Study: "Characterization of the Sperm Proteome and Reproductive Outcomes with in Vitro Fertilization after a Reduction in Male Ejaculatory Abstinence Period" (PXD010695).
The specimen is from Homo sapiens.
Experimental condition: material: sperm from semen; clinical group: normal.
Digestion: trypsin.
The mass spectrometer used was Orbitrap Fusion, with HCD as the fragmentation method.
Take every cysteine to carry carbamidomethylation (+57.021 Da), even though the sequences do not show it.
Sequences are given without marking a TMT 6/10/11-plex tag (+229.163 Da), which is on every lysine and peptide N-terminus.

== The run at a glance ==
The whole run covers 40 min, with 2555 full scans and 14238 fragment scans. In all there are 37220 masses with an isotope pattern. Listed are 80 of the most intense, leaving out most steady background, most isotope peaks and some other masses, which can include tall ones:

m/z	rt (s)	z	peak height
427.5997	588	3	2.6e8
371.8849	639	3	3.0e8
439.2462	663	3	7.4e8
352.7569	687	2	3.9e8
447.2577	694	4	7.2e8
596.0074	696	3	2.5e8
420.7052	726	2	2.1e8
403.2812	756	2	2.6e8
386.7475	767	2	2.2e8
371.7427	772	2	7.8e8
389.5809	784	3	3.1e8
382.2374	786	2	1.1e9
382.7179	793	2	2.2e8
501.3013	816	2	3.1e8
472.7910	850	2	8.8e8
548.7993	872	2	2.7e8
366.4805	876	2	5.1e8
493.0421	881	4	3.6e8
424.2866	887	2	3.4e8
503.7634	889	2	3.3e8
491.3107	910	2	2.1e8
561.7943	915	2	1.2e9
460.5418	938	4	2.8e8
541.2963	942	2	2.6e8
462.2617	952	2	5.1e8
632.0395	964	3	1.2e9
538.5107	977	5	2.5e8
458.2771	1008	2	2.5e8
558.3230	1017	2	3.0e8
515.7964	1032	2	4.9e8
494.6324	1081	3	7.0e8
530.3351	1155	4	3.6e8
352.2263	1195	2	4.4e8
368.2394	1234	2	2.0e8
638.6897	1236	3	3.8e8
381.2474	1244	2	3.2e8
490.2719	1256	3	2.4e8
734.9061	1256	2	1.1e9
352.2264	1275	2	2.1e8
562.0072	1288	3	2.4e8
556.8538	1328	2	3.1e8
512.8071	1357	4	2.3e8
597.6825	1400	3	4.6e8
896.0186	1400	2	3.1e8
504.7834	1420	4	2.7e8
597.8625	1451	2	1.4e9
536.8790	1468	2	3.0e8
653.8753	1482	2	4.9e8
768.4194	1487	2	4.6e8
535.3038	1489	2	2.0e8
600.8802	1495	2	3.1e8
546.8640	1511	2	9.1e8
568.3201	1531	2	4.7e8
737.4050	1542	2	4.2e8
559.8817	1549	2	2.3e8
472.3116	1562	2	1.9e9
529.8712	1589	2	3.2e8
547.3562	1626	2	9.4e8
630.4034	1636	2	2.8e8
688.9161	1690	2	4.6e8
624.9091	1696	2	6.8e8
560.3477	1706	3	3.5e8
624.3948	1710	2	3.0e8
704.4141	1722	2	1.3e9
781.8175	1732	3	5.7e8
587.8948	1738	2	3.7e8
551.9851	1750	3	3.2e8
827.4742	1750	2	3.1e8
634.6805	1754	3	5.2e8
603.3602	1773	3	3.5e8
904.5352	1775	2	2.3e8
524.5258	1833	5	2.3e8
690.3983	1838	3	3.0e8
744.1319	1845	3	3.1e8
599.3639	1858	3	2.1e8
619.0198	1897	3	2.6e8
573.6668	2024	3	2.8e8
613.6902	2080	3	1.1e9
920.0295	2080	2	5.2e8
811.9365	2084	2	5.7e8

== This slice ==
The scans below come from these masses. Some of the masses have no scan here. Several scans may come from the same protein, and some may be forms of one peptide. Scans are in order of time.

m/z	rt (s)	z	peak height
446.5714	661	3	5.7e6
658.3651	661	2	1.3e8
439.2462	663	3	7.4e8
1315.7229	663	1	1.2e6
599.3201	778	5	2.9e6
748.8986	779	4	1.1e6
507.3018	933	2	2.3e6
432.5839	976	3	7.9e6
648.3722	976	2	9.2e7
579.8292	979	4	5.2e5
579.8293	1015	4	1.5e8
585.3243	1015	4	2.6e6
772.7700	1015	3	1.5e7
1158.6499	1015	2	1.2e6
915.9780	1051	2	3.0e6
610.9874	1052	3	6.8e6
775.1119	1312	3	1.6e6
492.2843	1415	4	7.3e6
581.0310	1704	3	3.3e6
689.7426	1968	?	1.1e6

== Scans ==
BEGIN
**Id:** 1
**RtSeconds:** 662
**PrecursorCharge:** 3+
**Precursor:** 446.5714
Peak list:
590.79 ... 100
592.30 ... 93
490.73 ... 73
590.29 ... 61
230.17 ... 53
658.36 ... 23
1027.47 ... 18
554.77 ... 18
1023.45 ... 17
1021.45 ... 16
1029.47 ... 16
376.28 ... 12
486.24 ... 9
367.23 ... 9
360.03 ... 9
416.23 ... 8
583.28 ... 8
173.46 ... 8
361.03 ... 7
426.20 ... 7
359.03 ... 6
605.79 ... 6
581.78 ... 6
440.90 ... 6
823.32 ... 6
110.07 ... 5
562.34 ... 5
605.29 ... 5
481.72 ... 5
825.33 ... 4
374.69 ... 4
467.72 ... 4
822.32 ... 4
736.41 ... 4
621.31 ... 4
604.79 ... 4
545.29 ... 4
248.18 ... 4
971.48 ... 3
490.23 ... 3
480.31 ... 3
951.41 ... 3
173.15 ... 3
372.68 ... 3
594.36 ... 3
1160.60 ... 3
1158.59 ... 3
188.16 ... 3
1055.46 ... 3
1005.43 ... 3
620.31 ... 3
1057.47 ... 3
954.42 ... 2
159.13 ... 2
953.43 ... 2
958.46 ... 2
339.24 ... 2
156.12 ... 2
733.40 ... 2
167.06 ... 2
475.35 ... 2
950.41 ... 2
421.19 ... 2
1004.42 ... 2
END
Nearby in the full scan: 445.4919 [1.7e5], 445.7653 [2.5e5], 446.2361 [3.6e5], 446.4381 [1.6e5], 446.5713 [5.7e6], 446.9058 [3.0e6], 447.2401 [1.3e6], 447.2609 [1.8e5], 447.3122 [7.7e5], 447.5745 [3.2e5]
Potential peptides: no confident match

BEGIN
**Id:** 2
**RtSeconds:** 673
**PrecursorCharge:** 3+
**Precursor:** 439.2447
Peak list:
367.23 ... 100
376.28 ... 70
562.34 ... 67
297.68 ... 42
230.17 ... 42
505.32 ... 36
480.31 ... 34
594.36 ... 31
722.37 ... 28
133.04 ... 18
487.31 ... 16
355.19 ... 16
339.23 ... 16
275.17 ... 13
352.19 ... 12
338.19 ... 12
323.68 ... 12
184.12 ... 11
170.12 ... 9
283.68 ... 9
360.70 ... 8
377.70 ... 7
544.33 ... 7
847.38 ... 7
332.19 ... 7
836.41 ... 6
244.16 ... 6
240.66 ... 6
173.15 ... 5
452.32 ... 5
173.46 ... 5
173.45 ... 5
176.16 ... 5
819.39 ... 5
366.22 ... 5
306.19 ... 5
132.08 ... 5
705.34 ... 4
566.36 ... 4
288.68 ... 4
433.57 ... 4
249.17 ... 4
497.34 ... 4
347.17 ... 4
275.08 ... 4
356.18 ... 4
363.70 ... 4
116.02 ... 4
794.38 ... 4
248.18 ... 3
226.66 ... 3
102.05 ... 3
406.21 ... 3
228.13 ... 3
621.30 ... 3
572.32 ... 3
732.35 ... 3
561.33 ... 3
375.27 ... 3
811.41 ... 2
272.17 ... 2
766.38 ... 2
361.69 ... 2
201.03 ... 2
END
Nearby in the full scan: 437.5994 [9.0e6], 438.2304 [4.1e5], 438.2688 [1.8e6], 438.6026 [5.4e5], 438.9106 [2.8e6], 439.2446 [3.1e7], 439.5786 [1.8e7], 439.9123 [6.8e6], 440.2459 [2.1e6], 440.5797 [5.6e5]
Potential peptides:
  HLNCGEK [99%]
Peaks accounted for:
* 367.23 = b1
* 376.28 = y1
* 562.34 = y3
* 297.68 = b3^2
* 230.17 = tag ion
* 505.32 = y2
* 480.31 = b2
* 594.36 = b3
* 722.37 = y4
* 133.04 = C(cam) immonium
* 487.31 = y2-H2O
* 339.23 = a1
* 184.12 = b1^2
* 377.70 = b4^2
* 544.33 = y3-H2O
* 836.41 = y5
* 244.16 = y2-H2O^2
* 240.66 = b2^2
* 452.32 = a2
* 819.39 = y5-NH3
* 705.34 = y4-NH3
* 566.36 = a3
* 288.68 = b3-H2O^2
* 433.57 = p-NH3^3
* 275.08 = NC internal
* 794.38 = b5-NH3
* 102.05 = E immonium
* 406.21 = b5^2
* 228.13 = LN internal
* 811.41 = b5
* 361.69 = y4^2

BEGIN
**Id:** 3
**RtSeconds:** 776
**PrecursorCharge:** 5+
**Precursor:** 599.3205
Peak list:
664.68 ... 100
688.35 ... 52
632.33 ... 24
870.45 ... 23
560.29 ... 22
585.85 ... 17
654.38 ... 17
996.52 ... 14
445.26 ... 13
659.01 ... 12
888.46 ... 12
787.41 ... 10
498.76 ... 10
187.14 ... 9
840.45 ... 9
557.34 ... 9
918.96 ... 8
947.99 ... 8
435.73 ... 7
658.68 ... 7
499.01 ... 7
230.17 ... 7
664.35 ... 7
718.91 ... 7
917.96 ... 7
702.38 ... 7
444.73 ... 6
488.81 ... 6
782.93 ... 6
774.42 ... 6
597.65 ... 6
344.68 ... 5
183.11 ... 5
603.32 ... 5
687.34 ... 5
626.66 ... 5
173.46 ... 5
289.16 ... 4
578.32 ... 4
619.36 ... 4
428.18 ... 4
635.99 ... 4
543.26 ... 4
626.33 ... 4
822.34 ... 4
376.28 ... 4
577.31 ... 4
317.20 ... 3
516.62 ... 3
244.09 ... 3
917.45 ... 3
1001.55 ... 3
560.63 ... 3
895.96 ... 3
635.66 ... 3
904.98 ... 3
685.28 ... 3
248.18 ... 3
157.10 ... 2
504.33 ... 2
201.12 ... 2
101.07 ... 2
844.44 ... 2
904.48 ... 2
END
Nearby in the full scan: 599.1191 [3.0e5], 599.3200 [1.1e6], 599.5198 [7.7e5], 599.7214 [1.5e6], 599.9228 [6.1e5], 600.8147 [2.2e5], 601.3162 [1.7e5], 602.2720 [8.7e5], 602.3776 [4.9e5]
Potential peptides:
  SQN[Deamidated]QVTIPSQDQEHGHKENK [98%]
Peaks accounted for:
* 664.68 = y13^3
* 688.35 = b4
* 632.33 = y12^3
* 870.45 = b6-H2O
* 560.29 = b3
* 585.85 = y6^2
* 654.38 = y7^2
* 996.52 = y13^2
* 445.26 = b2
* 888.46 = b6
* 787.41 = b5
* 840.45 = y10^2
* 557.34 = y5^2
* 947.99 = y12^2
* 230.17 = tag ion
* 718.91 = y8^2
* 702.38 = y14^3
* 488.81 = y4^2
* 782.93 = y9^2
* 774.42 = y9-NH3^2
* 183.11 = VT-H2O internal
* 603.32 = y11^3
* 619.36 = y3
* 428.18 = PSQD internal
* 543.26 = b3-NH3
* 376.28 = y1
* 317.20 = b1
* 244.09 = QN[Deamidated] internal
* 1001.55 = b7
* 560.63 = y10^3
* 895.96 = y11-NH3^2
* 904.98 = y11^2 13C
* 685.28 = PSQDQE internal
* 201.12 = VT internal
* 101.07 = Q immonium
* 904.48 = y11^2

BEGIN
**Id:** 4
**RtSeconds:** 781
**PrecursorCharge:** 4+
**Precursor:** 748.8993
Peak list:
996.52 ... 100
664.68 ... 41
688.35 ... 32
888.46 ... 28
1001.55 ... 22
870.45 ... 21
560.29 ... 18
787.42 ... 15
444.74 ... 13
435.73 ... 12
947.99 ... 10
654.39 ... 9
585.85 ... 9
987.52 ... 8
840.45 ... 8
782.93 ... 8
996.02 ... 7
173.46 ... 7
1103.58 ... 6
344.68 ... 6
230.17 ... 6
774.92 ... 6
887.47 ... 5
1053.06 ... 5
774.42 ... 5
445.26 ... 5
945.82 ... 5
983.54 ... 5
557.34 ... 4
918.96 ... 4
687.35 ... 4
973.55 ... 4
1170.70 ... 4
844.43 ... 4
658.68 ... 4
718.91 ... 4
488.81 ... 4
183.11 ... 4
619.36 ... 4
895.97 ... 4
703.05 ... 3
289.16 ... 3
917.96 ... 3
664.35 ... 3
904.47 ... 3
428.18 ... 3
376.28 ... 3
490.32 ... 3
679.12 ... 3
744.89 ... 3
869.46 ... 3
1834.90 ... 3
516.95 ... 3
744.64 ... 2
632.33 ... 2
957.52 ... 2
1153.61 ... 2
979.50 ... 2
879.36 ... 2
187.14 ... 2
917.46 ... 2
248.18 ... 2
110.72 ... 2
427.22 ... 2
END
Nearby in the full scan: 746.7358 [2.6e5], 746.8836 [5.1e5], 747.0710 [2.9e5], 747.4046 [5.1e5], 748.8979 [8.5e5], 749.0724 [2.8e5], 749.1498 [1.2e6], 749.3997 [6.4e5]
The same neutral mass as scan 3, at another charge and at about the same time. The peaks in common include that scan's y8^2, y9^2, y10^2, y11^2, y12^2, y12^3, y13^2 and y13^3.
Potential peptides:
  SQN[Deamidated]QVTIPSQDQEHGHKENK [98%]
Peaks accounted for:
* 996.52 = y13^2
* 664.68 = y13^3
* 688.35 = b4
* 888.46 = b6
* 1001.55 = b7
* 870.45 = b6-H2O
* 560.29 = b3
* 787.42 = b5
* 947.99 = y12^2
* 654.39 = y7^2
* 585.85 = y6^2
* 987.52 = y13-H2O^2
* 840.45 = y10^2
* 782.93 = y9^2
* 1103.58 = y15^2
* 230.17 = tag ion
* 774.92 = y9-NH3^2 13C
* 1053.06 = y14^2
* 774.42 = y9-NH3^2
* 445.26 = b2
* 983.54 = b7-H2O
* 557.34 = y5^2
* 973.55 = a7
* 1170.70 = y6
* 718.91 = y8^2
* 488.81 = y4^2
* 619.36 = y3
* 895.97 = y11-NH3^2
* 904.47 = y11^2
* 428.18 = PSQD internal
* 376.28 = y1
* 490.32 = y2
* 744.89 = p-NH3^4 13C
* 744.64 = p-NH3^4
* 632.33 = y12^3

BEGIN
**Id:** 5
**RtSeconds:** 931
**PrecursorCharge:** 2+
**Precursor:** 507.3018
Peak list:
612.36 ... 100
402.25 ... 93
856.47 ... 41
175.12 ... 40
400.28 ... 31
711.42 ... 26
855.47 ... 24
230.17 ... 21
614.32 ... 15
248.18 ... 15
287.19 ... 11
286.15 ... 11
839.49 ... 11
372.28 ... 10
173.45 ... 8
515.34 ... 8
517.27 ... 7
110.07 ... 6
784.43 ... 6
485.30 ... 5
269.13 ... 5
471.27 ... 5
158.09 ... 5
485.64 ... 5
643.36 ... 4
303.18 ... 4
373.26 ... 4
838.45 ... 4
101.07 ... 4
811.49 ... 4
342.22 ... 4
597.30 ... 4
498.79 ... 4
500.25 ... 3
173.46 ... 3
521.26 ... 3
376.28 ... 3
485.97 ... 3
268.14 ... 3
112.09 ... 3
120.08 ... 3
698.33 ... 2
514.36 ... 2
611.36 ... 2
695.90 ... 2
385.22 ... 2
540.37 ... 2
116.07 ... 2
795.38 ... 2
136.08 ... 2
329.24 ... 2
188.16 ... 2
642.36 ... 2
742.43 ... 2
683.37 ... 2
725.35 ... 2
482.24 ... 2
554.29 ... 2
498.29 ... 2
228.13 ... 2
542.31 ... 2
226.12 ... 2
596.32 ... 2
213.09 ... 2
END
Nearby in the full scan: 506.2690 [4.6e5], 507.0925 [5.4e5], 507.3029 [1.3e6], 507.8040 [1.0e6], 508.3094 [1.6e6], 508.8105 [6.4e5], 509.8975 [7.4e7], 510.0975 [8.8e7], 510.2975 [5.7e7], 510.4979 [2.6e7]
Potential peptides:
  GLPN[Deamidated]VQR [99%]
Peaks accounted for:
* 612.36 = b4
* 402.25 = y3
* 175.12 = y1
* 400.28 = b2
* 711.42 = b5
* 230.17 = tag ion
* 614.32 = y5
* 287.19 = b1
* 286.15 = y2-NH3
* 839.49 = b6
* 372.28 = a2
* 517.27 = y4
* 158.09 = y1-NH3
* 303.18 = y2
* 101.07 = Q immonium
* 811.49 = a6
* 597.30 = y5-NH3
* 500.25 = y4-NH3
* 112.09 = R-NH3 immonium
* 385.22 = y3-NH3
* 498.29 = p-H2O^2
* 228.13 = VQ internal
* 213.09 = PN[Deamidated] internal

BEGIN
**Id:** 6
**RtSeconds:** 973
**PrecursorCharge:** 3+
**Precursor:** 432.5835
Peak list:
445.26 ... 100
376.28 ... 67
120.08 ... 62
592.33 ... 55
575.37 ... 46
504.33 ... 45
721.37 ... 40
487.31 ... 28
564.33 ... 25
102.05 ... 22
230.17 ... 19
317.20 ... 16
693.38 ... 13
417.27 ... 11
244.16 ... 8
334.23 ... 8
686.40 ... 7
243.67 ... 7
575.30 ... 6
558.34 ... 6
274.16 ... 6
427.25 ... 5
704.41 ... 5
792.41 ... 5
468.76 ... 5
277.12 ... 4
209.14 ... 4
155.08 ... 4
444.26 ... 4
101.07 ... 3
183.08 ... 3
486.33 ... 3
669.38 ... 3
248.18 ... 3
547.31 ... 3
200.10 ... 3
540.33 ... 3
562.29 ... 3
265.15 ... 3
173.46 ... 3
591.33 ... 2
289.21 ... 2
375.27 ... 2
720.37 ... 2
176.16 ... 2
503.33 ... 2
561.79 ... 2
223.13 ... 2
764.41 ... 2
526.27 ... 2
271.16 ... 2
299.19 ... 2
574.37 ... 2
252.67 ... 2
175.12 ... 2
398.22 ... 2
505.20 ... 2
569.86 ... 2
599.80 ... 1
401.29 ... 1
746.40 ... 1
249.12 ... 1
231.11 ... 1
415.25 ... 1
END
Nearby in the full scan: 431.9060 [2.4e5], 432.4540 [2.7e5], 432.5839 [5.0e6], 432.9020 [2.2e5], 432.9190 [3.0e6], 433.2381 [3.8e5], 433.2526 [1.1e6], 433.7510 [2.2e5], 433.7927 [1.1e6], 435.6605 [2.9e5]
Potential peptides:
  SQFEAQK [99%]
Peaks accounted for:
* 445.26 = b2
* 376.28 = y1
* 120.08 = F immonium
* 592.33 = b3
* 575.37 = y3
* 504.33 = y2
* 721.37 = b4
* 487.31 = y2-NH3
* 564.33 = a3
* 102.05 = E immonium
* 230.17 = tag ion
* 317.20 = b1
* 693.38 = a4
* 417.27 = a2
* 244.16 = y2-NH3^2
* 686.40 = y4-H2O
* 575.30 = b3-NH3
* 558.34 = y3-NH3
* 427.25 = b2-H2O
* 704.41 = y4
* 792.41 = b5
* 277.12 = FE internal
* 101.07 = Q immonium
* 486.33 = y2-H2O
* 200.10 = AQ internal
* 289.21 = a1
* 764.41 = a5
* 252.67 = y2^2
* 249.12 = FE-CO internal

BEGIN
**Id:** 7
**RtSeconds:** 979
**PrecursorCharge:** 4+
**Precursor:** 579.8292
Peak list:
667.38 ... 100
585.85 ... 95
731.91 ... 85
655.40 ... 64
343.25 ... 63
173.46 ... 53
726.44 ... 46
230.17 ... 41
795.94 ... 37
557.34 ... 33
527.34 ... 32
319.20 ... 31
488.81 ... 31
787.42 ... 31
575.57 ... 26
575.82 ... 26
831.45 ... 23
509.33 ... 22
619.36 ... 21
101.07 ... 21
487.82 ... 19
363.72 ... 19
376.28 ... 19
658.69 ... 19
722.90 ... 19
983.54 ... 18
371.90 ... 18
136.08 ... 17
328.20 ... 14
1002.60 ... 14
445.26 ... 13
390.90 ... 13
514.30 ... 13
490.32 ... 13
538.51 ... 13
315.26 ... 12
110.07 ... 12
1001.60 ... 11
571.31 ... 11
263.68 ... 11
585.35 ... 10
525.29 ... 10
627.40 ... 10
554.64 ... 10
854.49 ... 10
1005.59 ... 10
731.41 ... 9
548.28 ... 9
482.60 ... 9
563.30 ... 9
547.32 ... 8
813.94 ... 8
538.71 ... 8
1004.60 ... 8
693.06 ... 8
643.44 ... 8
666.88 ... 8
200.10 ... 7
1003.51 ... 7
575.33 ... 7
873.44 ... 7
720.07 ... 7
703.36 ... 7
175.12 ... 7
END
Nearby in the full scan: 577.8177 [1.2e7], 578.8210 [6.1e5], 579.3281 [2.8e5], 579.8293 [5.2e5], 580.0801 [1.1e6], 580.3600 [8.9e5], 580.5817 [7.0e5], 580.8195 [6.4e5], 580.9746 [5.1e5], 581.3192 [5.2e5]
Potential peptides:
  IPSQAQEYGHKENK [99%]
Peaks accounted for:
* 667.38 = y7^2
* 585.85 = y6^2
* 731.91 = y8^2
* 655.40 = b4
* 343.25 = b1
* 726.44 = b5
* 230.17 = tag ion
* 795.94 = y9^2
* 557.34 = y5^2
* 527.34 = b3
* 488.81 = y4^2
* 787.42 = y9-NH3^2
* 575.57 = p-NH3^4
* 575.82 = p-NH3^4 13C
* 831.45 = y10^2
* 509.33 = b3-H2O
* 619.36 = y3
* 101.07 = Q immonium
* 376.28 = y1
* 658.69 = y13^3
* 722.90 = y8-H2O^2
* 983.54 = b7
* 371.90 = y5^3
* 136.08 = Y immonium
* 445.26 = y7^3
* 390.90 = y6^3
* 490.32 = y2
* 315.26 = a1
* 110.07 = H immonium
* 627.40 = a4
* 554.64 = y10^3
* 854.49 = b6
* 200.10 = QA internal
* 575.33 = p-H2O^4

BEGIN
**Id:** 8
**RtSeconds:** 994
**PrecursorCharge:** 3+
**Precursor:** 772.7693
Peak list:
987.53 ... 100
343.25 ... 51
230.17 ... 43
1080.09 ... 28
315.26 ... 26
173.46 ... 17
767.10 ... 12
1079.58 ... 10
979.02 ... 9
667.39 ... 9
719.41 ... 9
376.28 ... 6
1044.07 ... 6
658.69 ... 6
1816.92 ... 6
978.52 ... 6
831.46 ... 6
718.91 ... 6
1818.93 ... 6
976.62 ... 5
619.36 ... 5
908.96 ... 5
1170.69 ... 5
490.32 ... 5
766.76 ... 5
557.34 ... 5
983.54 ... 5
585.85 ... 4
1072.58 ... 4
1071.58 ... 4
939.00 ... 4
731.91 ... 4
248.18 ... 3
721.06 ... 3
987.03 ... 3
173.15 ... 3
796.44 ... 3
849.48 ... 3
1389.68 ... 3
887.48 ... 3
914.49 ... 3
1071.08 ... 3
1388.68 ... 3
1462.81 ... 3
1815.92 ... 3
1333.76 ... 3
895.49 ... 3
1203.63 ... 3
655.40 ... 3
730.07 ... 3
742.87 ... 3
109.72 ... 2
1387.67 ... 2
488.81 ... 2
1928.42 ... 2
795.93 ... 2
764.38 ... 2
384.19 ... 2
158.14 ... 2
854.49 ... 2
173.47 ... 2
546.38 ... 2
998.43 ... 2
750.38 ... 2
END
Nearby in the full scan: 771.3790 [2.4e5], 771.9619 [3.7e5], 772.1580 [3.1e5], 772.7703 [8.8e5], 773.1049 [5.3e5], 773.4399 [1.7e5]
The same neutral mass as scan 7, at another charge and at about the same time. The peaks in common include scan 7's y4^2, y5^2, y6^2, y7^2, y8^2, y9^2, y10^2 and y13^3.
Potential peptides:
  IPSQAQEYGHKENK [99%]
Peaks accounted for:
* 987.53 = y13^2
* 343.25 = b1
* 230.17 = tag ion
* 315.26 = a1
* 767.10 = p-NH3^3
* 979.02 = y13-NH3^2
* 667.39 = y7^2
* 376.28 = y1
* 658.69 = y13^3
* 978.52 = y13-H2O^2
* 831.46 = y10^2
* 976.62 = y4
* 619.36 = y3
* 1170.69 = y6
* 490.32 = y2
* 766.76 = p-H2O^3
* 557.34 = y5^2
* 983.54 = b7
* 585.85 = y6^2
* 939.00 = y12^2
* 731.91 = y8^2
* 796.44 = y9^2 13C
* 849.48 = b11^2
* 1462.81 = y8
* 1333.76 = y7
* 895.49 = y11^2
* 1203.63 = b9
* 655.40 = b4
* 488.81 = y4^2
* 795.93 = y9^2
* 384.19 = PSQA internal
* 854.49 = b6

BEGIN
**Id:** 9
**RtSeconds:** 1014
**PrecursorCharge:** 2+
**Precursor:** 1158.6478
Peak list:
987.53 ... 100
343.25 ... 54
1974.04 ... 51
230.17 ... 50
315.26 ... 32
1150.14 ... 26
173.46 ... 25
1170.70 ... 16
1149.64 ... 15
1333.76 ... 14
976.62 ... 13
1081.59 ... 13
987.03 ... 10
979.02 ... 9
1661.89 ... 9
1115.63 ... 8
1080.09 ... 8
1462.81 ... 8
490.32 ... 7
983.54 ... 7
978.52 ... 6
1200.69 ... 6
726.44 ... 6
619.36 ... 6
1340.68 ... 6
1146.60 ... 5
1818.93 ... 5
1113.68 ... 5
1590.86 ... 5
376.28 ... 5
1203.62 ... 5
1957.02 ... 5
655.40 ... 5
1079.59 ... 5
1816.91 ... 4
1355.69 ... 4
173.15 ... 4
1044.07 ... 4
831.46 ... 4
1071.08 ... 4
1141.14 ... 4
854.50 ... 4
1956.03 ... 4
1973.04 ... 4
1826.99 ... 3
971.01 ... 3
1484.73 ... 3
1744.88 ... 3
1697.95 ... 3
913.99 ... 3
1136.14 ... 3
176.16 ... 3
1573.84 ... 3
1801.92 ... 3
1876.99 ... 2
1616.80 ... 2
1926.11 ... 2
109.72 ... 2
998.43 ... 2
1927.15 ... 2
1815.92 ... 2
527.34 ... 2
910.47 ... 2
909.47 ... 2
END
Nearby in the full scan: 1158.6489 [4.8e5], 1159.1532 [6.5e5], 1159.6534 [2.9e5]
The same neutral mass as scan 8, in a different charge state and at about the same time. Shared peaks include that scan's y2, y3, y4, y6, y7, y8, y10^2 and y13^2.
Potential peptides:
  IPSQAQEYGHKENK [99%]
Peaks accounted for:
* 987.53 = y13^2
* 343.25 = b1
* 1974.04 = y13
* 230.17 = tag ion
* 315.26 = a1
* 1150.14 = p-NH3^2
* 1170.70 = y6
* 1149.64 = p-H2O^2
* 1333.76 = y7
* 976.62 = y4
* 979.02 = y13-NH3^2
* 1661.89 = y10
* 1462.81 = y8
* 490.32 = y2
* 983.54 = b7
* 978.52 = y13-H2O^2
* 726.44 = b5
* 619.36 = y3
* 1340.68 = b10
* 1146.60 = b8
* 1113.68 = y5
* 1590.86 = y9
* 376.28 = y1
* 1203.62 = b9
* 1957.02 = y13-NH3
* 655.40 = b4
* 831.46 = y10^2
* 854.50 = b6
* 1956.03 = y13-H2O
* 1826.99 = b12
* 971.01 = b13^2
* 913.99 = b12^2
* 1573.84 = y9-NH3
* 1876.99 = y12
* 527.34 = b3

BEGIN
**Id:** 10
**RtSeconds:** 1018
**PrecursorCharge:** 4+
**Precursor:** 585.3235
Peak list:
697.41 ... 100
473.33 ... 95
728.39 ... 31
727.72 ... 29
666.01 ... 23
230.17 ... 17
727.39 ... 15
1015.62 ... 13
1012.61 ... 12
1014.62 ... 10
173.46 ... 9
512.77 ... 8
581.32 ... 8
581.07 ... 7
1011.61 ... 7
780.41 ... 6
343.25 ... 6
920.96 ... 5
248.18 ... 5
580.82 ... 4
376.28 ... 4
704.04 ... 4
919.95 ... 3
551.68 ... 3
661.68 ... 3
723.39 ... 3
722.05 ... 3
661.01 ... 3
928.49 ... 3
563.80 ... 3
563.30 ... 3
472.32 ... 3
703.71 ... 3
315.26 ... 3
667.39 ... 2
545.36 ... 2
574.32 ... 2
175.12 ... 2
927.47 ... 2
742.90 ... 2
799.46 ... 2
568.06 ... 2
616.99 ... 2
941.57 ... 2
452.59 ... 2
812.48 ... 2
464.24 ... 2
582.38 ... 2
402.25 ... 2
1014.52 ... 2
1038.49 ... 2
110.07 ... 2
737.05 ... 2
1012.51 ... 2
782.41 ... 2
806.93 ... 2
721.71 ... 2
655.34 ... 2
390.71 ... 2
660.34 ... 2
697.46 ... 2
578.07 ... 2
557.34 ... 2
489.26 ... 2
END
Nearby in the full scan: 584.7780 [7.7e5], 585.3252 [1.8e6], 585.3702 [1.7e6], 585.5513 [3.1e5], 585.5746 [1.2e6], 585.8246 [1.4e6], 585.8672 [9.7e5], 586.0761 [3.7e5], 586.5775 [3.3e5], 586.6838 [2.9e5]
Potential peptides:
  IPSQAQEYGHKENK with a sodium ion in place of a proton (+21.982 Da) (unlocalised) [40%]
Peaks accounted for:
* 666.01 = y13^3
* 230.17 = tag ion
* 581.32 = p-NH3^4 13C
* 581.07 = p-NH3^4
* 343.25 = b1
* 580.82 = p-H2O^4
* 376.28 = y1
* 315.26 = a1
* 667.39 = y7^2
* 742.90 = y8^2
* 616.99 = b12^3
* 110.07 = H immonium
* 806.93 = y9^2
* 557.34 = y5^2

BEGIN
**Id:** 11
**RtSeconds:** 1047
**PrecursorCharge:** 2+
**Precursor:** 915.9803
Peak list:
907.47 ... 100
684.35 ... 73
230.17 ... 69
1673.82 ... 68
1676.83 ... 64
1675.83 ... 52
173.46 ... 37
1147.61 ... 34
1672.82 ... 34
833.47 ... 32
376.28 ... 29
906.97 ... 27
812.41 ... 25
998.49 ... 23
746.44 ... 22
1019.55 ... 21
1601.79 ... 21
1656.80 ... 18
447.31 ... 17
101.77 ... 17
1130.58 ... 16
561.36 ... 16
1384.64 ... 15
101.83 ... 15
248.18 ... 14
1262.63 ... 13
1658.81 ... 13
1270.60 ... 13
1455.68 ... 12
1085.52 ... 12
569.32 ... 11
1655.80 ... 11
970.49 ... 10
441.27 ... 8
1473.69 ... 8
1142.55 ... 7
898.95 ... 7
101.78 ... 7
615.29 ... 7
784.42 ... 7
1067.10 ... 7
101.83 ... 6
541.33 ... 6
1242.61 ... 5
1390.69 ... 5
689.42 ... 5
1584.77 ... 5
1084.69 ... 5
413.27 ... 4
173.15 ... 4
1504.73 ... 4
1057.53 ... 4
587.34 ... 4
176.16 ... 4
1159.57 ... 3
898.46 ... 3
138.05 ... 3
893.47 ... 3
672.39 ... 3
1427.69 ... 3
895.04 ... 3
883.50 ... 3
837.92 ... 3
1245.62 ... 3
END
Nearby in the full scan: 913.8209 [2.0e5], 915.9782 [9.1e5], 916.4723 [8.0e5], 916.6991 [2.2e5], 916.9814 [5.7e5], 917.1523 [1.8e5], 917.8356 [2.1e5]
Potential peptides:
  PNQDQWSGQNAK [99%]
Peaks accounted for:
* 907.47 = p-NH3^2
* 684.35 = b4
* 230.17 = tag ion
* 1147.61 = y8
* 833.47 = y6
* 376.28 = y1
* 906.97 = p-H2O^2
* 812.41 = b5
* 998.49 = b6
* 746.44 = y5
* 1019.55 = y7
* 447.31 = y2
* 1130.58 = y8-NH3
* 561.36 = y3
* 1384.64 = b10
* 1262.63 = y9
* 1270.60 = b9
* 1455.68 = b11
* 1085.52 = b7
* 569.32 = b3
* 970.49 = a6
* 441.27 = b2
* 1142.55 = b8
* 784.42 = a5
* 541.33 = a3
* 1242.61 = a9
* 1390.69 = y10
* 689.42 = y4
* 413.27 = a2
* 1504.73 = y11
* 1057.53 = a7
* 672.39 = y4-NH3
* 1427.69 = a11
* 1245.62 = y9-NH3

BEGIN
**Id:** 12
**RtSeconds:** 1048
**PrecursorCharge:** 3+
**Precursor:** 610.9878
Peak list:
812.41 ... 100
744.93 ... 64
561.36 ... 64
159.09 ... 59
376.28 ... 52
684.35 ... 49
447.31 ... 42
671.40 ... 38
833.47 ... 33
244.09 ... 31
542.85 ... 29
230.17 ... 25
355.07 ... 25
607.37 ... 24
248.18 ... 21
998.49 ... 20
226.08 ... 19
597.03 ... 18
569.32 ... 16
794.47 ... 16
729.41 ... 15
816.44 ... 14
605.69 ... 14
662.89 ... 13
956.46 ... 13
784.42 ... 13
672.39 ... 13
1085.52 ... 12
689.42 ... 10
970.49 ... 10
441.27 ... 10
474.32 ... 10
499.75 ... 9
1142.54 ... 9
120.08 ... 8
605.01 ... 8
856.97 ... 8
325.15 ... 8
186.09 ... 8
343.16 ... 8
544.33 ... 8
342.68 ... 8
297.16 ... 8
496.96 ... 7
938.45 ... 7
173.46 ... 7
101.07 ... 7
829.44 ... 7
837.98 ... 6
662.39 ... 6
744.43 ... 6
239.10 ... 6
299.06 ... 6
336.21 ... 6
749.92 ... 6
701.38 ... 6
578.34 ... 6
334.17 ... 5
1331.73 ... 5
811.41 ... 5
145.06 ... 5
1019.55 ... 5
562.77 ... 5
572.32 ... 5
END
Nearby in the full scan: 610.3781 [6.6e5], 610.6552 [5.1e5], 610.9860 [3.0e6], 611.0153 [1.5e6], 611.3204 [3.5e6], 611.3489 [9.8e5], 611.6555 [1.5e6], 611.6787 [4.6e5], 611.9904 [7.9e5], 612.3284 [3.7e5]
Same neutral mass as scan 11, in a different charge state and at about the same time. Recurring here: scan 11's b7, b8, y1, y2, y3, y4, y6 and y7.
Potential peptides:
  PNQDQWSGQNAK [99%]
Peaks accounted for:
* 812.41 = b5
* 561.36 = y3
* 159.09 = W immonium
* 376.28 = y1
* 684.35 = b4
* 447.31 = y2
* 671.40 = y4-H2O
* 833.47 = y6
* 244.09 = QD internal
* 230.17 = tag ion
* 998.49 = b6
* 569.32 = b3
* 729.41 = y5-NH3
* 816.44 = y6-NH3
* 784.42 = a5
* 672.39 = y4-NH3
* 1085.52 = b7
* 689.42 = y4
* 970.49 = a6
* 441.27 = b2
* 1142.54 = b8
* 186.09 = GQ internal
* 544.33 = y3-NH3
* 101.07 = Q immonium
* 145.06 = SG internal
* 1019.55 = y7

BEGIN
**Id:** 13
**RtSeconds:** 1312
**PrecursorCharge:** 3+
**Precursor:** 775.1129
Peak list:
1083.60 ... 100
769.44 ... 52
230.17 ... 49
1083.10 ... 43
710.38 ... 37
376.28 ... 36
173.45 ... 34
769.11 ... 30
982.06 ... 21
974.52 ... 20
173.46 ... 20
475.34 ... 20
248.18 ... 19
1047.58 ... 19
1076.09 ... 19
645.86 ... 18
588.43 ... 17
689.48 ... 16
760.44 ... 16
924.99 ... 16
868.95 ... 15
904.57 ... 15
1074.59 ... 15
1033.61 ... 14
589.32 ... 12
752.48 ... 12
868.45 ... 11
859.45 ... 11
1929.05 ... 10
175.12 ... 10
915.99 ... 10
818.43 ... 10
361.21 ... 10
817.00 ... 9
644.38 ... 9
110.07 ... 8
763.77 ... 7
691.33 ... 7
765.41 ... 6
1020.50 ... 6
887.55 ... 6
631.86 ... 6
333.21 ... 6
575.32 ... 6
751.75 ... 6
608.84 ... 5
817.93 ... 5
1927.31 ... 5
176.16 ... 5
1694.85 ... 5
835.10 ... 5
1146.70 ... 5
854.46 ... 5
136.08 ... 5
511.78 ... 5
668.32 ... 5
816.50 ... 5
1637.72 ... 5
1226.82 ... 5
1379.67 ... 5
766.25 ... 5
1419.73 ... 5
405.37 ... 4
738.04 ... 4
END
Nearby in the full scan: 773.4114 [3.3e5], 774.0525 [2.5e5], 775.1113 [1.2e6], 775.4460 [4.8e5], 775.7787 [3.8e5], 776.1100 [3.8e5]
Potential peptides:
  MNSEEKLEQSTIVK [99%]
Peaks accounted for:
* 769.44 = p-NH3^3
* 230.17 = tag ion
* 710.38 = b8^2
* 376.28 = y1
* 769.11 = p-H2O^3
* 982.06 = y13^2
* 974.52 = b13^2
* 475.34 = y2
* 645.86 = b7^2
* 588.43 = y3
* 689.48 = y4
* 924.99 = b12^2
* 868.95 = b11^2 13C
* 904.57 = y6
* 1033.61 = y7
* 589.32 = b6^2
* 752.48 = y9^2
* 868.45 = b11^2
* 859.45 = b11-H2O^2
* 915.99 = b12-H2O^2
* 818.43 = b10^2 13C
* 361.21 = b1
* 817.00 = y10^2
* 691.33 = b4
* 765.41 = b9-H2O^2
* 887.55 = y6-NH3
* 333.21 = a1
* 817.93 = b10^2
* 1146.70 = y8

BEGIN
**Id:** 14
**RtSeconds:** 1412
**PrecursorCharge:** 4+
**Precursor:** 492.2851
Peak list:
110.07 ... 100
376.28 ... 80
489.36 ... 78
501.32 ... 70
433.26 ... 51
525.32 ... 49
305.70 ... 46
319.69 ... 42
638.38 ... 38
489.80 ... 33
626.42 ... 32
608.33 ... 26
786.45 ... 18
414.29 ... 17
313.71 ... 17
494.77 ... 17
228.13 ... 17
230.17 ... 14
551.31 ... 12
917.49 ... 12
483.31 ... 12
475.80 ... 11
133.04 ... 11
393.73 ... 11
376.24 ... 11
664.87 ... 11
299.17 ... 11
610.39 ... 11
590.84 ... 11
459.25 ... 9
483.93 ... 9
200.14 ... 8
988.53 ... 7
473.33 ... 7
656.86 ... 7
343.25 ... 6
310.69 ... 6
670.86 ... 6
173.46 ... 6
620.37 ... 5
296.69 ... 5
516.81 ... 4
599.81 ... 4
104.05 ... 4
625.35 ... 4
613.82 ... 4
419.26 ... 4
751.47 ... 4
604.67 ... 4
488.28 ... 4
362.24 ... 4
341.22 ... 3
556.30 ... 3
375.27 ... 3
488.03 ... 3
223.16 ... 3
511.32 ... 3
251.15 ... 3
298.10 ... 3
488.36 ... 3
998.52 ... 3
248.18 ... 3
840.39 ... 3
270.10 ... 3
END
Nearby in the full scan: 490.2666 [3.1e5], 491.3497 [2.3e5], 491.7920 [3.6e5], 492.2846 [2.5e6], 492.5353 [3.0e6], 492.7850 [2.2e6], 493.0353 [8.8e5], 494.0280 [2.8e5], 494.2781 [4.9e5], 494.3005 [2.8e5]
Potential peptides:
  LASHLNLAMCHLK [99%]
Peaks accounted for:
* 110.07 = H immonium
* 376.28 = y1
* 489.36 = y2
* 501.32 = b3
* 433.26 = b6^2
* 525.32 = b8^2
* 319.69 = b4^2
* 638.38 = b4
* 489.80 = b7^2
* 626.42 = y3
* 608.33 = y8^2
* 786.45 = y4
* 414.29 = b2
* 313.71 = y3^2
* 494.77 = y6^2
* 228.13 = LN internal
* 230.17 = tag ion
* 551.31 = y7^2
* 917.49 = y5
* 483.31 = b3-H2O
* 133.04 = C(cam) immonium
* 393.73 = y4^2
* 376.24 = b5^2
* 664.87 = y9^2
* 299.17 = NLA internal
* 610.39 = a4
* 590.84 = b9^2
* 459.25 = y5^2
* 200.14 = LN-CO internal
* 988.53 = y6
* 473.33 = a3
* 343.25 = b1
* 310.69 = b4-H2O^2
* 670.86 = b10^2
* 620.37 = b4-H2O
* 516.81 = b8-NH3^2
* 104.05 = M immonium
* 751.47 = b5
* 488.28 = p-NH3^4 13C
* 341.22 = LNL internal
* 488.03 = p-NH3^4
* 223.16 = HL-CO internal
* 251.15 = HL internal
* 298.10 = CH internal
* 270.10 = CH-CO internal

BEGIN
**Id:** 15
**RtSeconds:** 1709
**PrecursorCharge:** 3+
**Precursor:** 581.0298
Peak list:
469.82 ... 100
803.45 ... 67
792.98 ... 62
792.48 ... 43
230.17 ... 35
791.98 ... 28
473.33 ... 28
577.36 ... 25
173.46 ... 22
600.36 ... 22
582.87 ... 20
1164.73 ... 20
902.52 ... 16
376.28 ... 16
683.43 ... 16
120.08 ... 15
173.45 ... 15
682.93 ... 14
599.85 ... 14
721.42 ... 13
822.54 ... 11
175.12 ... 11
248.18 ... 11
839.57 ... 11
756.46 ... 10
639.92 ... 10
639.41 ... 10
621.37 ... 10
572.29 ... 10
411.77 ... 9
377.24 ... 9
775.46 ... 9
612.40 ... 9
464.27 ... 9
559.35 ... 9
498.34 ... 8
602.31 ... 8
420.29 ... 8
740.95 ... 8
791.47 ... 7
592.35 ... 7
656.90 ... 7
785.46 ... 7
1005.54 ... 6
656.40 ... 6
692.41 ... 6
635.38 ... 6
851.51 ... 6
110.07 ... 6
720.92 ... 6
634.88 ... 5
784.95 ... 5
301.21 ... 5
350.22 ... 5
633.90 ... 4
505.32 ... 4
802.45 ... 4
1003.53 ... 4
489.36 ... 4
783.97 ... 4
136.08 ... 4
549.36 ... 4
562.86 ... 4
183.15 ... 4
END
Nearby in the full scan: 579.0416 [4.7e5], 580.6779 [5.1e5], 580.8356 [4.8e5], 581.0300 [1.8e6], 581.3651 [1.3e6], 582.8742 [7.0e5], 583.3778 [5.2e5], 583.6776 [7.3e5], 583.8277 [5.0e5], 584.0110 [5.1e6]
Potential peptides:
  FSLPEVPLRPK [99%]
Peaks accounted for:
* 469.82 = y6^2
* 803.45 = b5
* 230.17 = tag ion
* 473.33 = y2
* 577.36 = b3
* 582.87 = y8^2
* 1164.73 = y8
* 902.52 = b6
* 376.28 = y1
* 683.43 = y10^2 13C
* 120.08 = F immonium
* 682.93 = y10^2
* 822.54 = y5-NH3
* 839.57 = y5
* 639.92 = y9^2 13C
* 639.41 = y9^2
* 411.77 = y5-NH3^2
* 377.24 = b1
* 775.46 = a5
* 612.40 = y3-NH3
* 464.27 = b2
* 420.29 = y5^2
* 656.40 = b4-H2O
* 692.41 = PEVPLR internal
* 635.38 = b9^2 13C
* 634.88 = b9^2
* 549.36 = a3

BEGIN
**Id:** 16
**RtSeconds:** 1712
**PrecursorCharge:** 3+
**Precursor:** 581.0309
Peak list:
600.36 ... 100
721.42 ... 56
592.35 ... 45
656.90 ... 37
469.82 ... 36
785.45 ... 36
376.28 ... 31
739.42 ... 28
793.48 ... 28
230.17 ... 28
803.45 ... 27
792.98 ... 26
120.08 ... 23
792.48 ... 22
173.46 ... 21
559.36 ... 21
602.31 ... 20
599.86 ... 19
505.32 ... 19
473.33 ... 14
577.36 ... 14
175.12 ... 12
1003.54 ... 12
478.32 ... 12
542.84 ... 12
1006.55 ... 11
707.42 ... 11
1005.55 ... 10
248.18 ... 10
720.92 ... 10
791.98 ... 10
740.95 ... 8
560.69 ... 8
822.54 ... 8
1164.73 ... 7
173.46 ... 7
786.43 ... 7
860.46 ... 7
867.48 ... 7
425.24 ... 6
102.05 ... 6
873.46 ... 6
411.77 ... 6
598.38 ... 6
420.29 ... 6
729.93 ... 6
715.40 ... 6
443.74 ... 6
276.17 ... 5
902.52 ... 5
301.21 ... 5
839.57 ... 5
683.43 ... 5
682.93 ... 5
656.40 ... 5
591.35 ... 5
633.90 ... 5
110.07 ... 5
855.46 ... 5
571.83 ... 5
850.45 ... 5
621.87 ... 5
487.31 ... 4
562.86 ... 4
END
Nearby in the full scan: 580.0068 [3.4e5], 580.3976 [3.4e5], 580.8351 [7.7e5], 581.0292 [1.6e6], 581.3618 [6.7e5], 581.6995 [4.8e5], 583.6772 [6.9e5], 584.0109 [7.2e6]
The same precursor as scan 15 and at about the same time. Recurring here: that scan's b6, y1, y2, y5, y5^2, y6^2, y8 and y10^2.
Potential peptides:
  FSLPEVPLRPK [99%]
Peaks accounted for:
* 469.82 = y6^2
* 376.28 = y1
* 230.17 = tag ion
* 803.45 = b5
* 120.08 = F immonium
* 473.33 = y2
* 577.36 = b3
* 822.54 = y5-NH3
* 1164.73 = y8
* 102.05 = E immonium
* 411.77 = y5-NH3^2
* 420.29 = y5^2
* 902.52 = b6
* 839.57 = y5
* 683.43 = y10^2 13C
* 682.93 = y10^2
* 656.40 = b4-H2O

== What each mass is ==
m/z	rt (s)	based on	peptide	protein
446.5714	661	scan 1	unknown	-
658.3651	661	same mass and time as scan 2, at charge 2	HLNCGEK	SEMG2
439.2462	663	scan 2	HLNCGEK	SEMG2
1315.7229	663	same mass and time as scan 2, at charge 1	HLNCGEK	SEMG2
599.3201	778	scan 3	SQN[Deamidated]QVTIPSQDQEHGHKENK	SEMG2
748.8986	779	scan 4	SQN[Deamidated]QVTIPSQDQEHGHKENK	SEMG2
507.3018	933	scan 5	GLPN[Deamidated]VQR	IDH1
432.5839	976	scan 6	SQFEAQK	IDH1
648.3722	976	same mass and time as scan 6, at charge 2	SQFEAQK	IDH1
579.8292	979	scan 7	IPSQAQEYGHKENK	SEMG2
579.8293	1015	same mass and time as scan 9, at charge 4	IPSQAQEYGHKENK	SEMG2
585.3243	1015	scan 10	IPSQAQEYGHKENK with a sodium ion in place of a proton (+21.982 Da) (unlocalised) (only a guess)	SEMG2, if the peptide is right
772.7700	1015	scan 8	IPSQAQEYGHKENK	SEMG2
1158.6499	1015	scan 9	IPSQAQEYGHKENK	SEMG2
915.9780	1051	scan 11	PNQDQWSGQNAK	SEMG2
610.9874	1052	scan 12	PNQDQWSGQNAK	SEMG2
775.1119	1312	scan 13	MNSEEKLEQSTIVK	FKBP4
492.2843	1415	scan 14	LASHLNLAMCHLK	FKBP4
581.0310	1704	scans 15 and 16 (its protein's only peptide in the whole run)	FSLPEVPLRPK	CFAP157 (rests on one peptide)
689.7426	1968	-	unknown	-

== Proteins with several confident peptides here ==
- Scans 2, 3, 4, 7, 8, 9, 11 and 12: 4 peptides of Semenogelin-2 (SEMG2, Q02383). These scans cover residues 357-363, 392-405, 446-465 and 513-524 of its 582 residues. Scan 10 may belong here too.
- Scans 5 and 6: 2 peptides of Isocitrate dehydrogenase [NADP] cytoplasmic (IDH1, O75874). These scans cover residues 237-243 and 382-388 of its 414 residues.
- Scans 13 and 14: 2 peptides of Peptidyl-prolyl cis-trans isomerase FKBP4 (FKBP4, Q02790). These scans cover residues 261-274 and 319-331 of its 459 residues.